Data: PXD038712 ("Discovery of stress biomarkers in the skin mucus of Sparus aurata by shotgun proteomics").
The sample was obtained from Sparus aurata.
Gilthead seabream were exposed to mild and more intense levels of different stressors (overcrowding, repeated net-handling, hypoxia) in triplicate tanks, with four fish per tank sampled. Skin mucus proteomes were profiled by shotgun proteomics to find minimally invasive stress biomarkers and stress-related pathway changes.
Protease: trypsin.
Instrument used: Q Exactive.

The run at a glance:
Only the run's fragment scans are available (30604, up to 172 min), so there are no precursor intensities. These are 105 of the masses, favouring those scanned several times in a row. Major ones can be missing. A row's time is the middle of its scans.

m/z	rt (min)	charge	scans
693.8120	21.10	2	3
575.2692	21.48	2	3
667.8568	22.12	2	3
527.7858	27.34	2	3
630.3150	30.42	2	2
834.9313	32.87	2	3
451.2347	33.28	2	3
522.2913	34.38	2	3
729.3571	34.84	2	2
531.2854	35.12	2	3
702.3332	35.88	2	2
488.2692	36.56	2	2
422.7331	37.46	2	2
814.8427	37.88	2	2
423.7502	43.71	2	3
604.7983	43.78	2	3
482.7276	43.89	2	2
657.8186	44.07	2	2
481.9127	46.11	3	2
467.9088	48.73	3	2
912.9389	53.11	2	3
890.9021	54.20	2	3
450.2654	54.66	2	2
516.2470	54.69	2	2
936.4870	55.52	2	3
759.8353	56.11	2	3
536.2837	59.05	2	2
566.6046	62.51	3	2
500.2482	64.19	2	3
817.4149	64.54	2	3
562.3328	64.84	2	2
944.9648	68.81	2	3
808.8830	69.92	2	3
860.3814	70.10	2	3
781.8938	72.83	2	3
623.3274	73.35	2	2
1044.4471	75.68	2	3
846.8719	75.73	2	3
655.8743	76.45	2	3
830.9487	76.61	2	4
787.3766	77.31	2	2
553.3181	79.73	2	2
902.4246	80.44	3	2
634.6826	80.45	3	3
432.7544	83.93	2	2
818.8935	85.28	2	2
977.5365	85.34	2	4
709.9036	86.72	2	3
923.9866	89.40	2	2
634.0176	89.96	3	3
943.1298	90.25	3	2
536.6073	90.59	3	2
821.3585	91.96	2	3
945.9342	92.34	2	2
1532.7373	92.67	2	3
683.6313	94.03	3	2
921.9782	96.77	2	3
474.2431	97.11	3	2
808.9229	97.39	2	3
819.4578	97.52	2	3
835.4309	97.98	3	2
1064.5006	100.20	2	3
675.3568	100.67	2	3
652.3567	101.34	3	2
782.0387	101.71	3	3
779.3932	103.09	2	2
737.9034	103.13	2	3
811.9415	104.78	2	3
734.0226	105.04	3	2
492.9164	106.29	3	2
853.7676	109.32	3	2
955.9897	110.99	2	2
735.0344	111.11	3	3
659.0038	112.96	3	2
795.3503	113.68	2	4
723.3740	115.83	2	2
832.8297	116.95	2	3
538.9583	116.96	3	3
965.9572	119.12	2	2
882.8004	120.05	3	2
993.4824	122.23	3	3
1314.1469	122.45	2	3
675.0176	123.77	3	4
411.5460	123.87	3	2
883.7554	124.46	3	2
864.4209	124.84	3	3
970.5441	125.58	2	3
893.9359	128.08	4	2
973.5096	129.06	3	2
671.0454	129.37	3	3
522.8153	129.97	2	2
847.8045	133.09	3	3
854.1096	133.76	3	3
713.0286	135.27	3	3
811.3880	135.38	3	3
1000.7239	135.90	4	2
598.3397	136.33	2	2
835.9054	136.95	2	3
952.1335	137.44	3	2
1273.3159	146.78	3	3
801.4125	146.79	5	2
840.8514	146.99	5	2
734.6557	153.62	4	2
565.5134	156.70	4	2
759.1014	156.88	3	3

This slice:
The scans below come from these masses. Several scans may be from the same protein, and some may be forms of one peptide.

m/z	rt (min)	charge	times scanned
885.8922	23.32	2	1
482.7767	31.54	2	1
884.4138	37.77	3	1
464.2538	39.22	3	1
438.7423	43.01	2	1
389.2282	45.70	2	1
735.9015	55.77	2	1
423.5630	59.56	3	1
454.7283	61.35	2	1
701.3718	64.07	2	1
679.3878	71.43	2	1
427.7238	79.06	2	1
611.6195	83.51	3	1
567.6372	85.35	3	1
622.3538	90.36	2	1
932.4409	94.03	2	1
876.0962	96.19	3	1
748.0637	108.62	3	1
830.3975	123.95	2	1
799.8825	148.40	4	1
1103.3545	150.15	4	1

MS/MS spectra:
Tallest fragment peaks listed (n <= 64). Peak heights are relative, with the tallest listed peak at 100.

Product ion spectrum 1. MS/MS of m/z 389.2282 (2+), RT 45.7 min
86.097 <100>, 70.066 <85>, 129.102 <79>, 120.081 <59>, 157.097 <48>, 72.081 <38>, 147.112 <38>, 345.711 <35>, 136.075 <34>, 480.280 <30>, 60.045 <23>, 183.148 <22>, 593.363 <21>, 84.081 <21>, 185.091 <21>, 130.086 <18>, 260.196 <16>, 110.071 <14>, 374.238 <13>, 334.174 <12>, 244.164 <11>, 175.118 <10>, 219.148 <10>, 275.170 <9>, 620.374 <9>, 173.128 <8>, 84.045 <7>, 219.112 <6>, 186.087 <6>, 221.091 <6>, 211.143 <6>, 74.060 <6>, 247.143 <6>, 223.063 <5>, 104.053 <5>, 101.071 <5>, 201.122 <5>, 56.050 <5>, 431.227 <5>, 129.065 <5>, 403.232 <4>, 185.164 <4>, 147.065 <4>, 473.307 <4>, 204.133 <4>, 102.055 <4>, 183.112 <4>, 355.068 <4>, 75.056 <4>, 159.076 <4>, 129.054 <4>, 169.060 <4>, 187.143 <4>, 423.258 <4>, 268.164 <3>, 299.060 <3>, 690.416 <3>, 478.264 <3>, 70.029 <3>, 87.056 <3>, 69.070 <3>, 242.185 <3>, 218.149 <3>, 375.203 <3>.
Call: SPIGYLK - almost certain, 99%
Source protein: 5'-nucleotidase, cytosolic IB b (LOC115574610, A0A671Y2P5)
Explained peaks: [(147.112, "y1"), (260.196, "y2"), (423.258, "y3"), (480.280, "y4"), (593.363, "y5"), (690.416, "y6"), (345.711, "y6++"), (185.091, "b2"), (129.102, "y1-H2O"), (130.086, "y1-NH3"), (242.185, "y2-H2O"), (60.045, "a1"), (157.097, "a2"), (183.148, "internal PI-CO"), (211.143, "internal PI"), (221.091, "internal GY"), (268.164, "internal PIG"), (334.174, "internal IGY"), (431.227, "internal PIGY"), (70.066, "Imm-P"), (84.081, "Imm-K-NH3"), (86.097, "Imm-L/I"), (136.075, "Imm-Y")]

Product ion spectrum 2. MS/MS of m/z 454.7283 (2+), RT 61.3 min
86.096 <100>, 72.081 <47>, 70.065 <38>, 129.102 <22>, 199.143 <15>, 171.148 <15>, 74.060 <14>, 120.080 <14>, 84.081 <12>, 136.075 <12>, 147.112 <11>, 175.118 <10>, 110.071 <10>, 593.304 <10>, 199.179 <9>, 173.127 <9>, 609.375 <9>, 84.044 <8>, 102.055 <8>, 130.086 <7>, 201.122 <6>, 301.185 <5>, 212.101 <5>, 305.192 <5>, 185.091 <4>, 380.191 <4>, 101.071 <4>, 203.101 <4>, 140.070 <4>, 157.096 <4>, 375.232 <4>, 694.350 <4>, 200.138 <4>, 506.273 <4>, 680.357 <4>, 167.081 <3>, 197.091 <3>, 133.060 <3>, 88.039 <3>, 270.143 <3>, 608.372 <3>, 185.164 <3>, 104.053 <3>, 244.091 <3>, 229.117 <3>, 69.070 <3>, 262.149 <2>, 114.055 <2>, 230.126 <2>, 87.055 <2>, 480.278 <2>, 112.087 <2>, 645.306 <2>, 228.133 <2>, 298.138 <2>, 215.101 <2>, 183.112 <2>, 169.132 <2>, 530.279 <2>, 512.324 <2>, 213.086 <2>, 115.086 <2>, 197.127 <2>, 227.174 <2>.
Call: (+42.01)-ATTSMLSR - almost certain, 99%
Source protein: Rho GTPase activating protein 27, like (arhgap27l, A0A671WHQ9)
Explained peaks: [(175.118, "y1"), (262.149, "y2"), (375.232, "y3"), (506.273, "y4"), (593.304, "y5"), (694.350, "y6"), (114.055, "b1"), (215.101, "b2"), (197.091, "b2-H2O"), (298.138, "b3-H2O"), (74.060, "Imm-T"), (86.096, "Imm-L/I"), (104.053, "Imm-M"), (112.087, "Imm-R-NH3")]

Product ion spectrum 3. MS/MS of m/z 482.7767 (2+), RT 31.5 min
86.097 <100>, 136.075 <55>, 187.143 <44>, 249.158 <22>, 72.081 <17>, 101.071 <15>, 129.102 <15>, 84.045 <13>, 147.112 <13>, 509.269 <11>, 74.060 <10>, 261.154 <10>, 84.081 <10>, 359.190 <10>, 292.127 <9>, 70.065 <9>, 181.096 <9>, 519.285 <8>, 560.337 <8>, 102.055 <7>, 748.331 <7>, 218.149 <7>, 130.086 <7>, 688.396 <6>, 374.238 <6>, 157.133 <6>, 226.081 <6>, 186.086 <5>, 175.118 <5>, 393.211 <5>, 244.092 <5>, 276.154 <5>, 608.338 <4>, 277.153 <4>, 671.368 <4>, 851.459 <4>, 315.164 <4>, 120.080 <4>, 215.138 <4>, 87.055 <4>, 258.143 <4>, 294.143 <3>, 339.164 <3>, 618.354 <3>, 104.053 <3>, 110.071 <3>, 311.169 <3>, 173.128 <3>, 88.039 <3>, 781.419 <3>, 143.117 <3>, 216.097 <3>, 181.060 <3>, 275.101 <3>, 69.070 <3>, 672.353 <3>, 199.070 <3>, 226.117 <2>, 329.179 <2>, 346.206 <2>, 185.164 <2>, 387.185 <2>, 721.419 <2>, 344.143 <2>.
Call: IYQSVINK - almost certain, 99%
Source protein: CTP synthase (CTPS1, A0A671WKC8)
Explained peaks: [(147.112, "y1"), (261.154, "y2"), (374.238, "y3"), (560.337, "y5"), (688.396, "y6"), (851.459, "y7"), (277.153, "b2"), (129.102, "y1-H2O"), (130.086, "y1-NH3"), (671.368, "y6-NH3"), (249.158, "a2"), (216.097, "internal QS"), (292.127, "internal YQ"), (315.164, "internal QSV"), (72.081, "Imm-V"), (84.045, "Imm-Q-NH3"), (84.081, "Imm-K-NH3"), (86.097, "Imm-L/I"), (87.055, "Imm-N"), (101.071, "Imm-Q"), (136.075, "Imm-Y")]

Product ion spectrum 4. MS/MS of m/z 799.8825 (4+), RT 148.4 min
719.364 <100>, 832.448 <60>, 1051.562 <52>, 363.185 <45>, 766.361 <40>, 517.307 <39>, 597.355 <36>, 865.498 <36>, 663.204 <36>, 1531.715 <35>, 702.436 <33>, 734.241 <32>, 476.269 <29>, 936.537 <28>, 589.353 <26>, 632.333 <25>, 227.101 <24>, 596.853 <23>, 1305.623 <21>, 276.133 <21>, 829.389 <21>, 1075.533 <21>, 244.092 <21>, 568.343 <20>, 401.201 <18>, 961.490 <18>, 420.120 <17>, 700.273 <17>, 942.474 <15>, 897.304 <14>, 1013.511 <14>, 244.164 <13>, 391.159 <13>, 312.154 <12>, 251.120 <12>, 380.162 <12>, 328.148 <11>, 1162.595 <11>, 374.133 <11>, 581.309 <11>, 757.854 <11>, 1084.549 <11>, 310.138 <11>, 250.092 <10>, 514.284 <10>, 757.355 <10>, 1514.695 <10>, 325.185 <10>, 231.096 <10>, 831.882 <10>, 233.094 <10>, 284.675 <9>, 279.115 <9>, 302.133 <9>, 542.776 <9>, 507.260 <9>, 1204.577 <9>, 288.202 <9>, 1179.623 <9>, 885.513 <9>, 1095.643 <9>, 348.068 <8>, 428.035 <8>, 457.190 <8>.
Call: VTEAIEEGIAAATMFMPETENELSDTQLR - almost certain, 99%
Source protein: 5'-nucleotidase, cytosolic IB b (LOC115574610, A0A671Y2P5)
Explained peaks: [(288.202, "y2"), (517.307, "y4"), (632.333, "y5"), (719.364, "y6"), (832.448, "y7"), (961.490, "y8"), (1075.533, "y9"), (1204.577, "y10"), (1305.623, "y11"), (1531.715, "y13"), (766.361, "y13++"), (831.882, "y14++"), (401.201, "b4"), (514.284, "b5"), (829.389, "b8"), (942.474, "b9"), (1013.511, "b10"), (1084.549, "b11"), (1514.695, "y13-NH3"), (757.355, "y13-H2O++"), (757.854, "y13-NH3++"), (312.154, "b3-H2O"), (227.101, "internal PE"), (231.096, "internal TE"), (233.094, "internal TM"), (244.092, "internal EN"), (251.120, "internal MF-CO"), (279.115, "internal MF"), (302.133, "internal TEA"), (310.138, "internal PET-H2O"), (328.148, "internal PET"), (380.162, "internal TMF"), (457.190, "internal PETE"), (700.273, "internal PETENE")]

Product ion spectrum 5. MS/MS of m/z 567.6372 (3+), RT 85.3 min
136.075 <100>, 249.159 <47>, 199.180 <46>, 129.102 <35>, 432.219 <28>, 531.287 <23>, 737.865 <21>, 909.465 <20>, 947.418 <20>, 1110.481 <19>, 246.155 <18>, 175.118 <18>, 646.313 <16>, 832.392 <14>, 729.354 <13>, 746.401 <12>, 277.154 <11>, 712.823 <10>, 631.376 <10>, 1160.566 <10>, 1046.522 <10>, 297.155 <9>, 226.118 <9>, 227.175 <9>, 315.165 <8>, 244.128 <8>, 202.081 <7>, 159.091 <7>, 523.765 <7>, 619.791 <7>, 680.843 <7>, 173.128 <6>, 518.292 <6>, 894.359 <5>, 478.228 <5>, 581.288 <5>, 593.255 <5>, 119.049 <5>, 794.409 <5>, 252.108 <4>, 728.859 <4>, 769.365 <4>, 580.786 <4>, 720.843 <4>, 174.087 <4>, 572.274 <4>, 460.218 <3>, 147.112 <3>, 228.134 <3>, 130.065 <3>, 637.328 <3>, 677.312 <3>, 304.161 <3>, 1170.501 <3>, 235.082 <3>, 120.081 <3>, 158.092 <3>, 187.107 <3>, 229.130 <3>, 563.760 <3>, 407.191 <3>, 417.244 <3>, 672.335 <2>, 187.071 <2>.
Call: LINSINHYDLTIER - almost certain, 99%
Source protein: 5'-nucleotidase, cytosolic IB b (LOC115574610, A0A671Y2P5)
Explained peaks: [(175.118, "y1"), (304.161, "y2"), (417.244, "y3"), (518.292, "y4"), (631.376, "y5"), (746.401, "y6"), (909.465, "y7"), (1046.522, "y8"), (523.765, "y8++"), (1160.566, "y9"), (580.786, "y9++"), (637.328, "y10++"), (680.843, "y11++"), (737.865, "y12++"), (794.409, "y13++"), (227.175, "b2"), (158.092, "y1-NH3"), (572.274, "y9-NH3++"), (672.335, "y11-NH3++"), (728.859, "y12-H2O++"), (729.354, "y12-NH3++"), (199.180, "a2"), (174.087, "internal NS-CO"), (202.081, "internal NS"), (228.134, "internal IN"), (252.108, "internal NH"), (297.155, "internal INS-H2O"), (315.165, "internal INS"), (136.075, "Imm-Y"), (581.288, "y9++ M+1")]
Probably mixed in: YLADKYDWDVGEAR (3+, m/z 567.60): y2 246.155, b2 277.154, y4 432.219, y5 531.287, y6 646.313, y7 832.392, y8 947.418, y9 1110.481, b9 1170.501

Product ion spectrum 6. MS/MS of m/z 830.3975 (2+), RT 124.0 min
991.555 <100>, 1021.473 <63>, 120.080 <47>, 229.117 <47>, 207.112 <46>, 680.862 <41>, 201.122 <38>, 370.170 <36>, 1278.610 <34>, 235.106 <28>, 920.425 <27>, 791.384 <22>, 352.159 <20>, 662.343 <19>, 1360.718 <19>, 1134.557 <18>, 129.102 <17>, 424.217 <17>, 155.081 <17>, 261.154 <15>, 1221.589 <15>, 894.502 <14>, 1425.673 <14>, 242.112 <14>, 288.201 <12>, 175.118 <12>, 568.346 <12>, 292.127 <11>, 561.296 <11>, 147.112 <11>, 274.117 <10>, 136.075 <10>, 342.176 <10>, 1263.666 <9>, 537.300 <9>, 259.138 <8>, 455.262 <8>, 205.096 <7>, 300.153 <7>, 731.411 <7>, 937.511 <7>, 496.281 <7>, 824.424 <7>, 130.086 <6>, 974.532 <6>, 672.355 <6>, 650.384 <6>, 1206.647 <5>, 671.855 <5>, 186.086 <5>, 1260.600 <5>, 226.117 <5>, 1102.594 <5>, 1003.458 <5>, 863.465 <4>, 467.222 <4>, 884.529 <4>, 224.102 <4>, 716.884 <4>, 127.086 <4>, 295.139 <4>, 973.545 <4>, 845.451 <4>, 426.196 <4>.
Call: SFFGSLTEETGSELR - almost certain, 99%
Source protein: Aminopeptidase (ERAP1, A0A671WWW6)
Explained peaks: [(175.118, "y1"), (288.201, "y2"), (561.296, "y5"), (662.343, "y6"), (791.384, "y7"), (920.425, "y8"), (1021.473, "y9"), (1134.557, "y10"), (1221.589, "y11"), (1278.610, "y12"), (1425.673, "y13"), (235.106, "b2"), (1003.458, "y9-H2O"), (1260.600, "y12-H2O"), (207.112, "a2"), (274.117, "internal FGS-H2O"), (292.127, "internal FGS"), (120.080, "Imm-F")]
Probably mixed in: DLAPGSQPPFLLYNK (2+, m/z 830.44): y1 147.112, b2 229.117, y2 261.154, b3 300.153, y3 424.217, y4 537.300, y5 650.384, y7 894.502, y8 991.555, y10 1206.647, y11 1263.666, y12 1360.718

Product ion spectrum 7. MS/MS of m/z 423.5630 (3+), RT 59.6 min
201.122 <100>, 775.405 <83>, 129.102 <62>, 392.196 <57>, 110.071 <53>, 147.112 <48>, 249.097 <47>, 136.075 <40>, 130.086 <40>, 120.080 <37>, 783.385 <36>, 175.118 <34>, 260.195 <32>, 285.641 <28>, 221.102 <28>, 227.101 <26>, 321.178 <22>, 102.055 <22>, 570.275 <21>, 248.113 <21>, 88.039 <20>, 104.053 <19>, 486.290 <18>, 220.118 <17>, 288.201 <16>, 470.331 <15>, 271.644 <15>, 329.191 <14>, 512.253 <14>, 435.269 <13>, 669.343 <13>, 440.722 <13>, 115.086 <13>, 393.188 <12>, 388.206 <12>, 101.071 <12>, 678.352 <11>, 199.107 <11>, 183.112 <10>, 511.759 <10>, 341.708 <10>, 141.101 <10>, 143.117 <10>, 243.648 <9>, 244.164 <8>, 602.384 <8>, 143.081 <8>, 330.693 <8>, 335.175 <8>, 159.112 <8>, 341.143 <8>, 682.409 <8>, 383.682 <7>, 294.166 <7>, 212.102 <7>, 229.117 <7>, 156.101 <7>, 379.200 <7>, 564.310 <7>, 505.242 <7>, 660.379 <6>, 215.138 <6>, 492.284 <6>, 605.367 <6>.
Call: HRFEVNPELK - almost certain, 99%
Source protein: CTP synthase (CTPS1, A0A671WKC8)
Explained peaks: [(147.112, "y1"), (260.195, "y2"), (486.290, "y4"), (243.648, "y4++"), (294.166, "b2"), (570.275, "b4"), (285.641, "b4++"), (669.343, "b5"), (335.175, "b5++"), (783.385, "b6"), (392.196, "b6++"), (440.722, "b7++"), (505.242, "b8++"), (129.102, "y1-H2O"), (130.086, "y1-NH3"), (383.682, "b6-NH3++"), (341.143, "internal NPE"), (102.055, "Imm-E"), (110.071, "Imm-H"), (120.080, "Imm-F")]

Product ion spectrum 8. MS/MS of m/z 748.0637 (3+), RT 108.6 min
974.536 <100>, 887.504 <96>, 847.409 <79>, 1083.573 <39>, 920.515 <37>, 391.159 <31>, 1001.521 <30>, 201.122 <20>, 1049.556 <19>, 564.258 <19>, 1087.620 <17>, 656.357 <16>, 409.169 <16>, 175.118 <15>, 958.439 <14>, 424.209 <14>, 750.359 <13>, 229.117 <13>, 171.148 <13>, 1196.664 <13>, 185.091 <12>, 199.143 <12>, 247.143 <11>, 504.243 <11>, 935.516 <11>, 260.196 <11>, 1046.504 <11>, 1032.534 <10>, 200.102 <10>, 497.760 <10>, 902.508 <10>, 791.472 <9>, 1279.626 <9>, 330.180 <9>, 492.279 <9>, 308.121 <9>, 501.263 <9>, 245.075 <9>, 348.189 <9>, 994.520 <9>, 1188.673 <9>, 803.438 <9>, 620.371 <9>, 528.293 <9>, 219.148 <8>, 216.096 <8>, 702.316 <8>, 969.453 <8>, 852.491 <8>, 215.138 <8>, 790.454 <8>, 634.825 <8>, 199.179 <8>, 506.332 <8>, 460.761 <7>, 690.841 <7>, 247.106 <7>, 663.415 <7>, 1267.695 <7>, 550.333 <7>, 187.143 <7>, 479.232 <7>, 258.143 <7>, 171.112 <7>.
Call: VVLHTLQEYLAQPSVSSNEK - almost certain, 99%
Source protein: E3 SUMO-protein ligase RanBP2 (RANBP2, A0A671X3V7)
Explained peaks: [(564.258, "y5"), (750.359, "y7"), (847.409, "y8"), (424.209, "y8++"), (1046.504, "y10"), (199.143, "b2"), (550.333, "b5"), (663.415, "b6"), (791.472, "b7"), (920.515, "b8"), (460.761, "b8++"), (1083.573, "b9"), (1196.664, "b10"), (1267.695, "b11"), (258.143, "y2-H2O"), (958.439, "y9-NH3"), (479.232, "y9-H2O++"), (902.508, "b8-H2O"), (171.148, "a2"), (348.189, "internal YLA")]

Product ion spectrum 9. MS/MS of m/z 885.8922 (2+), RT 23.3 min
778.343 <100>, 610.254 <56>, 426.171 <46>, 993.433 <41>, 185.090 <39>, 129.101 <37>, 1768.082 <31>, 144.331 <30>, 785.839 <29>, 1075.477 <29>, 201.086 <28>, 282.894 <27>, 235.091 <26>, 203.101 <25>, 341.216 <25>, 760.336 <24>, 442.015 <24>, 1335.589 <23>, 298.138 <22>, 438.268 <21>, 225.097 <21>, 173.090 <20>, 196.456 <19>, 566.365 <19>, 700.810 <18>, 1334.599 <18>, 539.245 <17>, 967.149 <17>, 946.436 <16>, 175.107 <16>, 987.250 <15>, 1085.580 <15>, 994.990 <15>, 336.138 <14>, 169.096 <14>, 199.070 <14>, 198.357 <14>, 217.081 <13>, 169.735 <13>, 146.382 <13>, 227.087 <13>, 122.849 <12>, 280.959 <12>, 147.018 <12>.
Call: HSSNPSPAPAETGTTTTD - almost certain, 99%
Source protein: Rho GTPase activating protein 27, like (arhgap27l, A0A671WHQ9)
Explained peaks: [(235.091, "y2"), (336.138, "y3"), (993.433, "y10"), (225.097, "b2"), (426.171, "b4"), (610.254, "b6"), (778.343, "b8"), (946.436, "b10"), (1075.477, "b11"), (1334.599, "b14"), (217.081, "y2-H2O"), (760.336, "b8-H2O"), (298.138, "internal PAE")]

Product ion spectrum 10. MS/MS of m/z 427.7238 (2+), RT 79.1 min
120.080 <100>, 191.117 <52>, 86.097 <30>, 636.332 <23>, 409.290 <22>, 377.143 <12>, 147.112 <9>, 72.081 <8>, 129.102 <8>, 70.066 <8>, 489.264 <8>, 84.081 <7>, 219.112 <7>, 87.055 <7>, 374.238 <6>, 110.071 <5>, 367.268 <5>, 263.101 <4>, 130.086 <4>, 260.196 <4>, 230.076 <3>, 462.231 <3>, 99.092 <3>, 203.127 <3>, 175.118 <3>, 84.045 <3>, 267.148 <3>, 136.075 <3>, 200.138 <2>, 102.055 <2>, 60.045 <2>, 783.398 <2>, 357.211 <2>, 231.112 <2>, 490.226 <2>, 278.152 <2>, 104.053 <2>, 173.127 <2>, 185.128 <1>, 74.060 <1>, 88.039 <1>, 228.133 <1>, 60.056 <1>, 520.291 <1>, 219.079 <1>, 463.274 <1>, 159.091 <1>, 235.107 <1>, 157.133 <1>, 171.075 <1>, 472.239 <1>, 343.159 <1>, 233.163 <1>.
Call: AFFDNLK - almost certain, 99%
Source protein: 5'-nucleotidase, cytosolic IB b (LOC115574610, A0A671Y2P5)
Explained peaks: [(147.112, "y1"), (260.196, "y2"), (374.238, "y3"), (489.264, "y4"), (636.332, "y5"), (783.398, "y6"), (219.112, "b2"), (129.102, "y1-H2O"), (130.086, "y1-NH3"), (357.211, "y3-NH3"), (472.239, "y4-NH3"), (191.117, "a2"), (200.138, "internal NL-CO"), (228.133, "internal NL"), (230.076, "internal DN"), (235.107, "internal FD-CO"), (263.101, "internal FD"), (343.159, "internal DNL"), (377.143, "internal FDN"), (490.226, "internal FDNL"), (84.081, "Imm-K-NH3"), (86.097, "Imm-L/I"), (87.055, "Imm-N"), (88.039, "Imm-D"), (120.080, "Imm-F")]

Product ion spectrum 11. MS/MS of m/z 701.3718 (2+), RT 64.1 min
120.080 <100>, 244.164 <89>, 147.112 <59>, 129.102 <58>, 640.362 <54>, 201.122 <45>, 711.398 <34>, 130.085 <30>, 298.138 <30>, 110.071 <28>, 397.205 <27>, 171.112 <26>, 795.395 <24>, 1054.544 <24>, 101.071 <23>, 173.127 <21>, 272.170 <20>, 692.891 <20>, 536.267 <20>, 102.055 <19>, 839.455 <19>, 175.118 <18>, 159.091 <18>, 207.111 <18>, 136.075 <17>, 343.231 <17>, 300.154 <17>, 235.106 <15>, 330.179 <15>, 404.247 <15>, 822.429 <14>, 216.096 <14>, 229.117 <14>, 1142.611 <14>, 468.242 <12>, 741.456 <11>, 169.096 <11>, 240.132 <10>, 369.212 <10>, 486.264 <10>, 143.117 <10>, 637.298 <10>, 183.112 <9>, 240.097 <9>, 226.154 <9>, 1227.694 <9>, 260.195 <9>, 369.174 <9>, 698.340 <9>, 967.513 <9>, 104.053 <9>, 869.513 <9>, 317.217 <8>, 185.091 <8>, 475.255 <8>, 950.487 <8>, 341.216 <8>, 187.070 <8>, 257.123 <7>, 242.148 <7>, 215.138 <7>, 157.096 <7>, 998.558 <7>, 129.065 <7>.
Call: LSFSQQAPAEVPK - almost certain, 99%
Source protein: E3 SUMO-protein ligase RanBP2 (RANBP2, A0A671X3V7)
Explained peaks: [(147.112, "y1"), (244.164, "y2"), (343.231, "y3"), (640.362, "y6"), (711.398, "y7"), (839.455, "y8"), (967.513, "y9"), (1054.544, "y10"), (201.122, "b2"), (129.102, "y1-H2O"), (130.085, "y1-NH3"), (226.154, "y2-H2O"), (822.429, "y8-NH3"), (950.487, "y9-NH3"), (475.255, "y9-H2O++"), (183.112, "b2-H2O"), (330.179, "b3-H2O"), (173.127, "a2"), (169.096, "internal AP"), (207.111, "internal SF-CO"), (216.096, "internal SQ"), (229.117, "internal EV"), (235.106, "internal SF"), (240.132, "internal APA"), (257.123, "internal QQ"), (298.138, "internal PAE"), (300.154, "internal AEV"), (369.174, "internal APAE"), (397.205, "internal PAEV"), (101.071, "Imm-Q"), (102.055, "Imm-E"), (120.080, "Imm-F")]
Probably mixed in: RLTVTGLQESGLK (2+, m/z 701.41): y2 260.195, y3 317.217, y4 404.247, b7 741.456, b8 869.513, b9 998.558, b11 1142.611

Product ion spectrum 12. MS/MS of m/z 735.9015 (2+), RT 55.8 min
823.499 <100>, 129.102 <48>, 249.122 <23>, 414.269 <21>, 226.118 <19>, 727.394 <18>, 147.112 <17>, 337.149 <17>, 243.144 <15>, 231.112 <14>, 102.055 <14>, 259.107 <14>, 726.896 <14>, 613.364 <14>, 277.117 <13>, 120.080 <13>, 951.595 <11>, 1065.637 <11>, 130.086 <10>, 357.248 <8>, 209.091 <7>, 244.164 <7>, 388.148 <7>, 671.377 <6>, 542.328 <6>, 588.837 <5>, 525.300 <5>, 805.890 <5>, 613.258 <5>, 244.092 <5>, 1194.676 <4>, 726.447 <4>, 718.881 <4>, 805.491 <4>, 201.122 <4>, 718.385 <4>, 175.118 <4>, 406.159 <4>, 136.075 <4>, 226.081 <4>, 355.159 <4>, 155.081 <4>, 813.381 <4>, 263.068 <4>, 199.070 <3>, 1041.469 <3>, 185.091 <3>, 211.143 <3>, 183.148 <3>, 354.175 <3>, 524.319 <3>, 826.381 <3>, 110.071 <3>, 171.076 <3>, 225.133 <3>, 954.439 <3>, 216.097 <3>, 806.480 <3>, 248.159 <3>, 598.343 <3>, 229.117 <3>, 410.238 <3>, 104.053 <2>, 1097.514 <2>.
Call: EFENKPLAQGPLK - almost certain, 99%
Source protein: 5'-nucleotidase, cytosolic IB b (LOC115574610, A0A671Y2P5)
Explained peaks: [(147.112, "y1"), (357.248, "y3"), (414.269, "y4"), (542.328, "y5"), (613.364, "y6"), (726.447, "y7"), (823.499, "y8"), (951.595, "y9"), (1065.637, "y10"), (1194.676, "y11"), (671.377, "y12++"), (277.117, "b2"), (406.159, "b3"), (129.102, "y1-H2O"), (130.086, "y1-NH3"), (525.300, "y5-NH3"), (806.480, "y8-NH3"), (588.837, "y11-H2O++"), (259.107, "b2-H2O"), (388.148, "b3-H2O"), (1097.514, "b10-NH3"), (102.055, "a1"), (249.122, "a2"), (726.896, "prec-H2O++"), (155.081, "internal GP"), (183.148, "internal PL-CO"), (211.143, "internal PL"), (216.097, "internal EN-CO"), (226.081, "internal EN-H2O"), (243.144, "internal NK"), (244.092, "internal EN"), (354.175, "internal AQGP"), (410.238, "internal PLAQ"), (120.080, "Imm-F"), (727.394, "prec-H2O++ M+1")]

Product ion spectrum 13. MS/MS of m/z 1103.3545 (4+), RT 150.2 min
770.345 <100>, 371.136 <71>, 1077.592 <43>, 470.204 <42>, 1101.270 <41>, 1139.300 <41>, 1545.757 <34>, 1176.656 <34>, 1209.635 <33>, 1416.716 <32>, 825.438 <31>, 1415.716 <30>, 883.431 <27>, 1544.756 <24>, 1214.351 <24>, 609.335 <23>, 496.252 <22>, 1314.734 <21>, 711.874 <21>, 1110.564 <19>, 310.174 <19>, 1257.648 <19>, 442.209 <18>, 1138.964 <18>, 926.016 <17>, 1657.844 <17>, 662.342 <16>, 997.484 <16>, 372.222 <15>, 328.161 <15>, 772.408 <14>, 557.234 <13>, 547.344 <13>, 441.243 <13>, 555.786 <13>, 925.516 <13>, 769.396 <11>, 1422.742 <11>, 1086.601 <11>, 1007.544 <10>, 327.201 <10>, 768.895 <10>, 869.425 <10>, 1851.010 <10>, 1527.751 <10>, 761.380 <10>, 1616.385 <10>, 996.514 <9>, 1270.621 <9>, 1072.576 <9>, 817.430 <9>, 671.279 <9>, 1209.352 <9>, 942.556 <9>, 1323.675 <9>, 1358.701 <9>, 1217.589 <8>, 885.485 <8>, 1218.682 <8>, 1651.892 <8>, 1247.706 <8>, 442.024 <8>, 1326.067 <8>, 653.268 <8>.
Call: (-17.03)-QMQVSNVLLLAPEGVRPLQVLEYPQFHQLALRPDSVLTK - highly likely, 90%
Source protein: Aminopeptidase (ERAP1, A0A671WWW6)
Explained peaks: [(547.344, "y5"), (925.516, "y16++"), (1077.592, "y28+++"), (1101.270, "y29+++"), (1138.964, "y30+++"), (1176.656, "y31+++"), (1214.351, "y32+++"), (371.136, "b3"), (470.204, "b4"), (557.234, "b5"), (671.279, "b6"), (770.345, "b7"), (883.431, "b8"), (996.514, "b9"), (653.268, "b6-H2O"), (442.209, "a4"), (327.201, "internal NVL"), (926.016, "y16++ M+1"), (1139.300, "y30+++ M+1")]

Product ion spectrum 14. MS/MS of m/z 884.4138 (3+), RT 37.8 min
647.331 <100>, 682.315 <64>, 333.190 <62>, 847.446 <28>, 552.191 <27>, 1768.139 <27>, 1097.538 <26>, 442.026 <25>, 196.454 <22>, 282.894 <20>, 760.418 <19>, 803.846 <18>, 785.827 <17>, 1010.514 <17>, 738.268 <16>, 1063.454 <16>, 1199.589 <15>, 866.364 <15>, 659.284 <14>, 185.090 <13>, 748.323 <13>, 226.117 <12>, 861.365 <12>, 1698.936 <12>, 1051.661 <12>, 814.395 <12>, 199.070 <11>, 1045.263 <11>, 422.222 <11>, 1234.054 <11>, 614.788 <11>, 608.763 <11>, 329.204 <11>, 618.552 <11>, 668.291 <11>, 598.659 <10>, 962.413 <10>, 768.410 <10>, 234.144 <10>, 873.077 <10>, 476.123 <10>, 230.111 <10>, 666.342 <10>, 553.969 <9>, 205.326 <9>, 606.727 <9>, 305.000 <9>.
Call: ERSESSANTTSTTTTSYSLPQTSSK - highly likely, 90%
Source protein: Gamma-tubulin complex component (TUBGCP2, A0A671YKN2)
Explained peaks: [(234.144, "y2"), (422.222, "y4"), (647.331, "y6"), (760.418, "y7"), (847.446, "y8"), (1010.514, "y9"), (1097.538, "y10"), (861.365, "b8"), (962.413, "b9"), (1063.454, "b10"), (668.291, "b13-NH3++")]

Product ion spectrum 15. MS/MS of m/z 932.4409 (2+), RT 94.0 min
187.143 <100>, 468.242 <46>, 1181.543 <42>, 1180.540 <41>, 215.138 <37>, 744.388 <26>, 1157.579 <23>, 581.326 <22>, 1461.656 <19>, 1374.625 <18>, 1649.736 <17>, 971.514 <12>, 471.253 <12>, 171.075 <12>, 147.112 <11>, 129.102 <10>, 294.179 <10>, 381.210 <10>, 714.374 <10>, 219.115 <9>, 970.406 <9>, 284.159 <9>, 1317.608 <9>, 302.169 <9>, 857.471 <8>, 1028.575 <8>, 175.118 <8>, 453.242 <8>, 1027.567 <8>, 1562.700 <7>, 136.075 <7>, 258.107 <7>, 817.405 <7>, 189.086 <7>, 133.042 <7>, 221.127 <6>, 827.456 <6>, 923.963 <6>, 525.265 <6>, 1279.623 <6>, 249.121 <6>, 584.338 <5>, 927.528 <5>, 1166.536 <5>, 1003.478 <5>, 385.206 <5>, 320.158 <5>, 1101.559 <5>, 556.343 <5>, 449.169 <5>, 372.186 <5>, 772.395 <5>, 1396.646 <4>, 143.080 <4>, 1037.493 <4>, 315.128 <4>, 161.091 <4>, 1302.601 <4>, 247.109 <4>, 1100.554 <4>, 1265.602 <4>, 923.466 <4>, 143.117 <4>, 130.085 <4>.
Call: TISTSGC(+57.02)GENLYISSFK - almost certain, 99%
Source protein: a variant or close relative of Cysteine rich secretory protein 3 (CRISP3, A0A671VN15)
Explained peaks: [(147.112, "y1"), (294.179, "y2"), (381.210, "y3"), (468.242, "y4"), (581.326, "y5"), (744.388, "y6"), (857.471, "y7"), (971.514, "y8"), (1100.554, "y9"), (1157.579, "y10"), (1317.608, "y11"), (1374.625, "y12"), (1461.656, "y13"), (1562.700, "y14"), (1649.736, "y15"), (215.138, "b2"), (302.169, "b3"), (129.102, "y1-H2O"), (130.085, "y1-NH3"), (284.159, "b3-H2O"), (385.206, "b4-H2O"), (187.143, "a2"), (161.091, "internal ST-CO"), (171.075, "internal ST-H2O"), (189.086, "internal ST"), (133.042, "Imm-C(cam)"), (136.075, "Imm-Y"), (1101.559, "y9 M+1")]
Probably mixed in: VLSGGGLVPIGGSEDTGGYK (2+, m/z 931.98): b6 471.253, y5 525.265, b7 584.338, y10 970.406, y12 1180.540

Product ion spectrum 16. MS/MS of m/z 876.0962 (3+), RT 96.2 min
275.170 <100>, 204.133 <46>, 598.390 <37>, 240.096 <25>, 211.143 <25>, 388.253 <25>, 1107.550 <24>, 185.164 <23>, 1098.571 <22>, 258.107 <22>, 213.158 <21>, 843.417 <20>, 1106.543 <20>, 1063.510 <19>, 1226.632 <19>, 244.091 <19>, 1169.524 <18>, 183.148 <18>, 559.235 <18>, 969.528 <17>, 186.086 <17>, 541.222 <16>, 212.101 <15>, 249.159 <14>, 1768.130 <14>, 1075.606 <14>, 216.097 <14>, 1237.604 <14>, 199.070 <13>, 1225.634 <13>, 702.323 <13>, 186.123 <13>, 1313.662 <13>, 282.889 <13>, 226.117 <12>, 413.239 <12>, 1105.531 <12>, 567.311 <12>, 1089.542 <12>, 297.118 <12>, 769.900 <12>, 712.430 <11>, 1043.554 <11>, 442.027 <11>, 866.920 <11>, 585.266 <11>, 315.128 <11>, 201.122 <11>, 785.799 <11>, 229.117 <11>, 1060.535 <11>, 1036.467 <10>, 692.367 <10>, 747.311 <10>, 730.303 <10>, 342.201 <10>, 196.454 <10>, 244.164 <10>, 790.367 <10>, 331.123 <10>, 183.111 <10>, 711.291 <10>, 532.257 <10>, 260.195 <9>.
Call: ESENVSTPLVEQSQEEQNPLIAGK - highly likely, 90%
Source protein: E3 SUMO-protein ligase RanBP2 (RANBP2, A0A671X3V7)
Explained peaks: [(204.133, "y2"), (275.170, "y3"), (388.253, "y4"), (598.390, "y6"), (712.430, "y7"), (969.528, "y9"), (1098.571, "y10"), (1226.632, "y11"), (1313.662, "y12"), (559.235, "b5"), (747.311, "b7"), (186.123, "y2-H2O"), (199.070, "b2-H2O"), (541.222, "b5-H2O"), (331.123, "internal SEN"), (342.201, "internal LVE"), (567.311, "internal PLVEQ")]

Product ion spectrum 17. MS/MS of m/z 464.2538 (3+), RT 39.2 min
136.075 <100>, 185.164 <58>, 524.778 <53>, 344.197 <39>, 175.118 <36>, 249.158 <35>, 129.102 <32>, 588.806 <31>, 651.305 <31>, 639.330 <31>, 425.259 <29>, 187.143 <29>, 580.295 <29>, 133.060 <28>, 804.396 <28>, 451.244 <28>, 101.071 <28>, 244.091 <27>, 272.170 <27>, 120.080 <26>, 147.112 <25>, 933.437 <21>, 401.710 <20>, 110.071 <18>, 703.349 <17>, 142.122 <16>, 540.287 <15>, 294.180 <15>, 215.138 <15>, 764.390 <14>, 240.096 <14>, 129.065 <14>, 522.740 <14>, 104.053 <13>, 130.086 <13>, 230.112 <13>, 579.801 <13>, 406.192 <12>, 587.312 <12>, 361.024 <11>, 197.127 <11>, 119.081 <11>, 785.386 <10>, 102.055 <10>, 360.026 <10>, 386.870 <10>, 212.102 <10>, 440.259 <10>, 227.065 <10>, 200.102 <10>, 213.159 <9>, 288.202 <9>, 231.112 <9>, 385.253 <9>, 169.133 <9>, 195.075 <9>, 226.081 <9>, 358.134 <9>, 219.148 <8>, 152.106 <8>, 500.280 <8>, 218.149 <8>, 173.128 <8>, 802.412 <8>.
Call: LTQFVDTTGRPR - almost certain, 99%
Source protein: a variant or close relative of calcium/calmodulin-dependent protein kinase (camk2g2, A0A671XRV2)
Explained peaks: [(175.118, "y1"), (272.170, "y2"), (344.197, "y6++"), (802.412, "y7"), (401.710, "y7++"), (451.244, "y8++"), (524.778, "y9++"), (588.806, "y10++"), (639.330, "y11++"), (215.138, "b2"), (785.386, "y7-NH3"), (579.801, "y10-H2O++"), (580.295, "y10-NH3++"), (197.127, "b2-H2O"), (187.143, "a2"), (101.071, "Imm-Q"), (120.080, "Imm-F")]

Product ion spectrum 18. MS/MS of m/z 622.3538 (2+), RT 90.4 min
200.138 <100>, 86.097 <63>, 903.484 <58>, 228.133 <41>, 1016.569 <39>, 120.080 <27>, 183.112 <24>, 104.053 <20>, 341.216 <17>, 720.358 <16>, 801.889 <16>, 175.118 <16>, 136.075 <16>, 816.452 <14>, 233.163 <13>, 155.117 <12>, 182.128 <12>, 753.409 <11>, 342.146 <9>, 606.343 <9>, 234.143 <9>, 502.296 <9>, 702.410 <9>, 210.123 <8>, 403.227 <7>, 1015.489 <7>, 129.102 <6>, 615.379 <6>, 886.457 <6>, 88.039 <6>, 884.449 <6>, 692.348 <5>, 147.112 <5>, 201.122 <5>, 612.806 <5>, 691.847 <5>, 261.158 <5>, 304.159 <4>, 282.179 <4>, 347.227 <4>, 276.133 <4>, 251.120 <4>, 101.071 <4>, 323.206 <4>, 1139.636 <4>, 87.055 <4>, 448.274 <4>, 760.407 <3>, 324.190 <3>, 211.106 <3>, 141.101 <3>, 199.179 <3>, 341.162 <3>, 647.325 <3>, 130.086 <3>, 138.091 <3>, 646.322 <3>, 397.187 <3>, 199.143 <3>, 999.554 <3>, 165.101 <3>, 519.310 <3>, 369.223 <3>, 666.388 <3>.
Call: NLLSNSLVVER - almost certain, 99%
Source protein: Signal transducer and activator of transcription (STAT1, A0A671XHP9)
Explained peaks: [(175.118, "y1"), (304.159, "y2"), (403.227, "y3"), (502.296, "y4"), (615.379, "y5"), (702.410, "y6"), (816.452, "y7"), (903.484, "y8"), (1016.569, "y9"), (228.133, "b2"), (341.216, "b3"), (886.457, "y8-NH3"), (210.123, "b2-H2O"), (211.106, "b2-NH3"), (323.206, "b3-H2O"), (324.190, "b3-NH3"), (87.055, "a1"), (200.138, "a2"), (183.112, "internal LS-H2O"), (199.143, "internal VV"), (201.122, "internal LS"), (86.097, "Imm-L/I")]
Probably mixed in: QVMMFSATLSK (2+, m/z 621.82): y1 147.112, y2 234.143, y3 347.227, y4 448.274, y5 519.310, y6 606.343, y7 753.409, y8 884.449, y9 1015.489

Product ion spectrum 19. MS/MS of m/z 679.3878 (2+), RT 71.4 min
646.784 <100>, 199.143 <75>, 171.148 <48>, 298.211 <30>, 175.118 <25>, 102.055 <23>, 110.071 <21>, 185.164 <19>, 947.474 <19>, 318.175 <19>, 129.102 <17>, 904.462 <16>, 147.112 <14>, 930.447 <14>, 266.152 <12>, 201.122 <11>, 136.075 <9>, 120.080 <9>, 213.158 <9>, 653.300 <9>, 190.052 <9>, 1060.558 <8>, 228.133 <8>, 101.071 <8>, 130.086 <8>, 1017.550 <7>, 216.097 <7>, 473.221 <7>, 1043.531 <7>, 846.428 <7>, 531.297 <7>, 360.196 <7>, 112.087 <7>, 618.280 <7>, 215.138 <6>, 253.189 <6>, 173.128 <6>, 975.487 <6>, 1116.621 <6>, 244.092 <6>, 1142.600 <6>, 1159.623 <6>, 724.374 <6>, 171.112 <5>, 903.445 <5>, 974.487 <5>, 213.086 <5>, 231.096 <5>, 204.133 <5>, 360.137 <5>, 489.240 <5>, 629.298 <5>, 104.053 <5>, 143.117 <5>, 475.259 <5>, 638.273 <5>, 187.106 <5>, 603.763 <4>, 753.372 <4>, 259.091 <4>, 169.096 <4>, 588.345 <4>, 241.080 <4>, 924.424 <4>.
Call: TVLQEEAVSLLR - about even, 50%
Source protein: Vacuolar protein sorting-associated protein 11 homolog (VPS11, A0A671UDU0), if the peptide is right
Explained peaks: [(175.118, "y1"), (201.122, "b2"), (753.372, "b7-H2O"), (173.128, "a2"), (101.071, "Imm-Q"), (102.055, "Imm-E"), (112.087, "Imm-R-NH3")]

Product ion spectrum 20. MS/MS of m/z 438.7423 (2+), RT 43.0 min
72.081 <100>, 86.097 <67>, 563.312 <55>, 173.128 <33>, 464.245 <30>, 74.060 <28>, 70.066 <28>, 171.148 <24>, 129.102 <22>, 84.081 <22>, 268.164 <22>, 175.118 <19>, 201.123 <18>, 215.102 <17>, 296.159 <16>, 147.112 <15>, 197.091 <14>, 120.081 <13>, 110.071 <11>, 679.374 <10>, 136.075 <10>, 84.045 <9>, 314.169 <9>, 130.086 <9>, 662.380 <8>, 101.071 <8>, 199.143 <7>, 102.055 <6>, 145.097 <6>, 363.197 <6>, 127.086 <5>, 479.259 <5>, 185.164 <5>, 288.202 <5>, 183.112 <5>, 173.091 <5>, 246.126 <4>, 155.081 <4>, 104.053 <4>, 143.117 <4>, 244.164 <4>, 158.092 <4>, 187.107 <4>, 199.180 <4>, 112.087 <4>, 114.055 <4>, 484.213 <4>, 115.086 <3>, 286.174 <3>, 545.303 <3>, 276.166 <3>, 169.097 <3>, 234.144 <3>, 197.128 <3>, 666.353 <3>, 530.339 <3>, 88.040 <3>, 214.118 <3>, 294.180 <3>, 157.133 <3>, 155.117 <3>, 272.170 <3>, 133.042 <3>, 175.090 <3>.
Call: (+42.01)-ATVVTSTR - almost certain, 99%
Source protein: calcium/calmodulin-dependent protein kinase (camk2g2, A0A671XRV2)
Explained peaks: [(175.118, "y1"), (276.166, "y2"), (363.197, "y3"), (464.245, "y4"), (563.312, "y5"), (662.380, "y6"), (114.055, "b1"), (215.102, "b2"), (314.169, "b3"), (158.092, "y1-NH3"), (545.303, "y5-H2O"), (197.091, "b2-H2O"), (296.159, "b3-H2O"), (187.107, "a2"), (286.174, "a3"), (72.081, "Imm-V"), (74.060, "Imm-T"), (112.087, "Imm-R-NH3")]

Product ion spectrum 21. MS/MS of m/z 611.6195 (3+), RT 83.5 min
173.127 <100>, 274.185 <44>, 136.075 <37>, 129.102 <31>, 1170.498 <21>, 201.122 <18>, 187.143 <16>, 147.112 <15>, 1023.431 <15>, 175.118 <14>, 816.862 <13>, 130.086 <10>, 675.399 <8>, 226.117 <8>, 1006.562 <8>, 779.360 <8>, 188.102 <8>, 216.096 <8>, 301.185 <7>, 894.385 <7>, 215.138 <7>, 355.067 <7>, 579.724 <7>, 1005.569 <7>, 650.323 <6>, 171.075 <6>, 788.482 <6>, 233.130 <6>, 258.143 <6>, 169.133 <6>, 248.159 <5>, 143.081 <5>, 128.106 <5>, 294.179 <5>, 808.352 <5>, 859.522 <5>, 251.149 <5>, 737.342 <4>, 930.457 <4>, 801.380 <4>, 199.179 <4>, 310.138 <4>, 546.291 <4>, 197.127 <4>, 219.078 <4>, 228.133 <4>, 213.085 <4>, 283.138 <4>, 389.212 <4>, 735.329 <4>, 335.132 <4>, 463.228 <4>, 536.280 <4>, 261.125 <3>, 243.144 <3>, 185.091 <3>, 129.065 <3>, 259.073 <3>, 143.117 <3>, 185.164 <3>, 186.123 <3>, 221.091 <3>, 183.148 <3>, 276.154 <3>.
Call: SIYGNKFEDENFDVR - almost certain, 99%
Source protein: E3 SUMO-protein ligase RanBP2 (RANBP2, A0A671X3V7)
Explained peaks: [(175.118, "y1"), (274.185, "y2"), (389.212, "y3"), (536.280, "y4"), (650.323, "y5"), (779.360, "y6"), (894.385, "y7"), (1023.431, "y8"), (1170.498, "y9"), (735.329, "y12++"), (816.862, "y13++"), (201.122, "b2"), (808.352, "y13-NH3++"), (173.127, "a2"), (221.091, "internal YG"), (243.144, "internal NK"), (335.132, "internal YGN"), (463.228, "internal YGNK"), (136.075, "Imm-Y")]

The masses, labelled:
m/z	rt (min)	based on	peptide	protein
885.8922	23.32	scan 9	HSSNPSPAPAETGTTTTD	arhgap27l
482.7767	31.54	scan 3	IYQSVINK	CTPS1
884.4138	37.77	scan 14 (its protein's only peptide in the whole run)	ERSESSANTTSTTTTSYSLPQTSSK	TUBGCP2 (rests on one peptide)
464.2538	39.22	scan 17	LTQFVDTTGRPR	a variant or close relative of camk2g2
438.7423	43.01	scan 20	(+42.01)-ATVVTSTR	camk2g2
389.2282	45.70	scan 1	SPIGYLK	5'-nucleotidase, cytosolic IB b (A0A671Y2P5)
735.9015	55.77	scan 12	EFENKPLAQGPLK	5'-nucleotidase, cytosolic IB b (A0A671Y2P5)
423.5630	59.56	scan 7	HRFEVNPELK	CTPS1
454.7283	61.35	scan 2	(+42.01)-ATTSMLSR	arhgap27l
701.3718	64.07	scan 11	LSFSQQAPAEVPK	RANBP2
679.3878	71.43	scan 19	TVLQEEAVSLLR (uncertain)	VPS11, if the peptide is right
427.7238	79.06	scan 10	AFFDNLK	5'-nucleotidase, cytosolic IB b (A0A671Y2P5)
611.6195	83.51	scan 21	SIYGNKFEDENFDVR	RANBP2
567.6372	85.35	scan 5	LINSINHYDLTIER	5'-nucleotidase, cytosolic IB b (A0A671Y2P5)
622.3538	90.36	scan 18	NLLSNSLVVER	STAT1
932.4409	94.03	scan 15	TISTSGC(+57.02)GENLYISSFK	a variant or close relative of CRISP3
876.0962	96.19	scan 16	ESENVSTPLVEQSQEEQNPLIAGK	RANBP2
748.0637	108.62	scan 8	VVLHTLQEYLAQPSVSSNEK	RANBP2
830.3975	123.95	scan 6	SFFGSLTEETGSELR	ERAP1
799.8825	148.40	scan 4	VTEAIEEGIAAATMFMPETENELSDTQLR	5'-nucleotidase, cytosolic IB b (A0A671Y2P5)
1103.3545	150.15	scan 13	(-17.03)-QMQVSNVLLLAPEGVRPLQVLEYPQFHQLALRPDSVLTK	ERAP1

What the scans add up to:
- Scans 1, 4, 5, 10 and 12: 5 peptides of 5'-nucleotidase, cytosolic IB b (LOC115574610, A0A671Y2P5). These scans cover residues 25-31, 166-179, 187-193, 208-236 and 268-280 of its 397 residues.
- Scans 2 and 9: 2 peptides of Rho GTPase activating protein 27, like (arhgap27l, A0A671WHQ9). These scans cover residues 2-9 and 172-189 of its 1035 residues.
- Scans 3 and 7: 2 peptides of CTP synthase (CTPS1, A0A671WKC8). These scans cover residues 105-112 and 492-501 of its 601 residues.
- Scans 6 and 13: 2 peptides of Aminopeptidase (ERAP1, A0A671WWW6). These scans cover residues 92-130 and 888-902 of its 941 residues.
- Scans 8, 11, 16 and 21: 4 peptides of E3 SUMO-protein ligase RanBP2 (RANBP2, A0A671X3V7). These scans cover residues 206-225, 1058-1070, 1791-1814 and 3005-3019 of its 3092 residues.
- Scans 17 and 20: 2 peptides of calcium/calmodulin-dependent protein kinase (camk2g2, A0A671XRV2) or of its close relatives.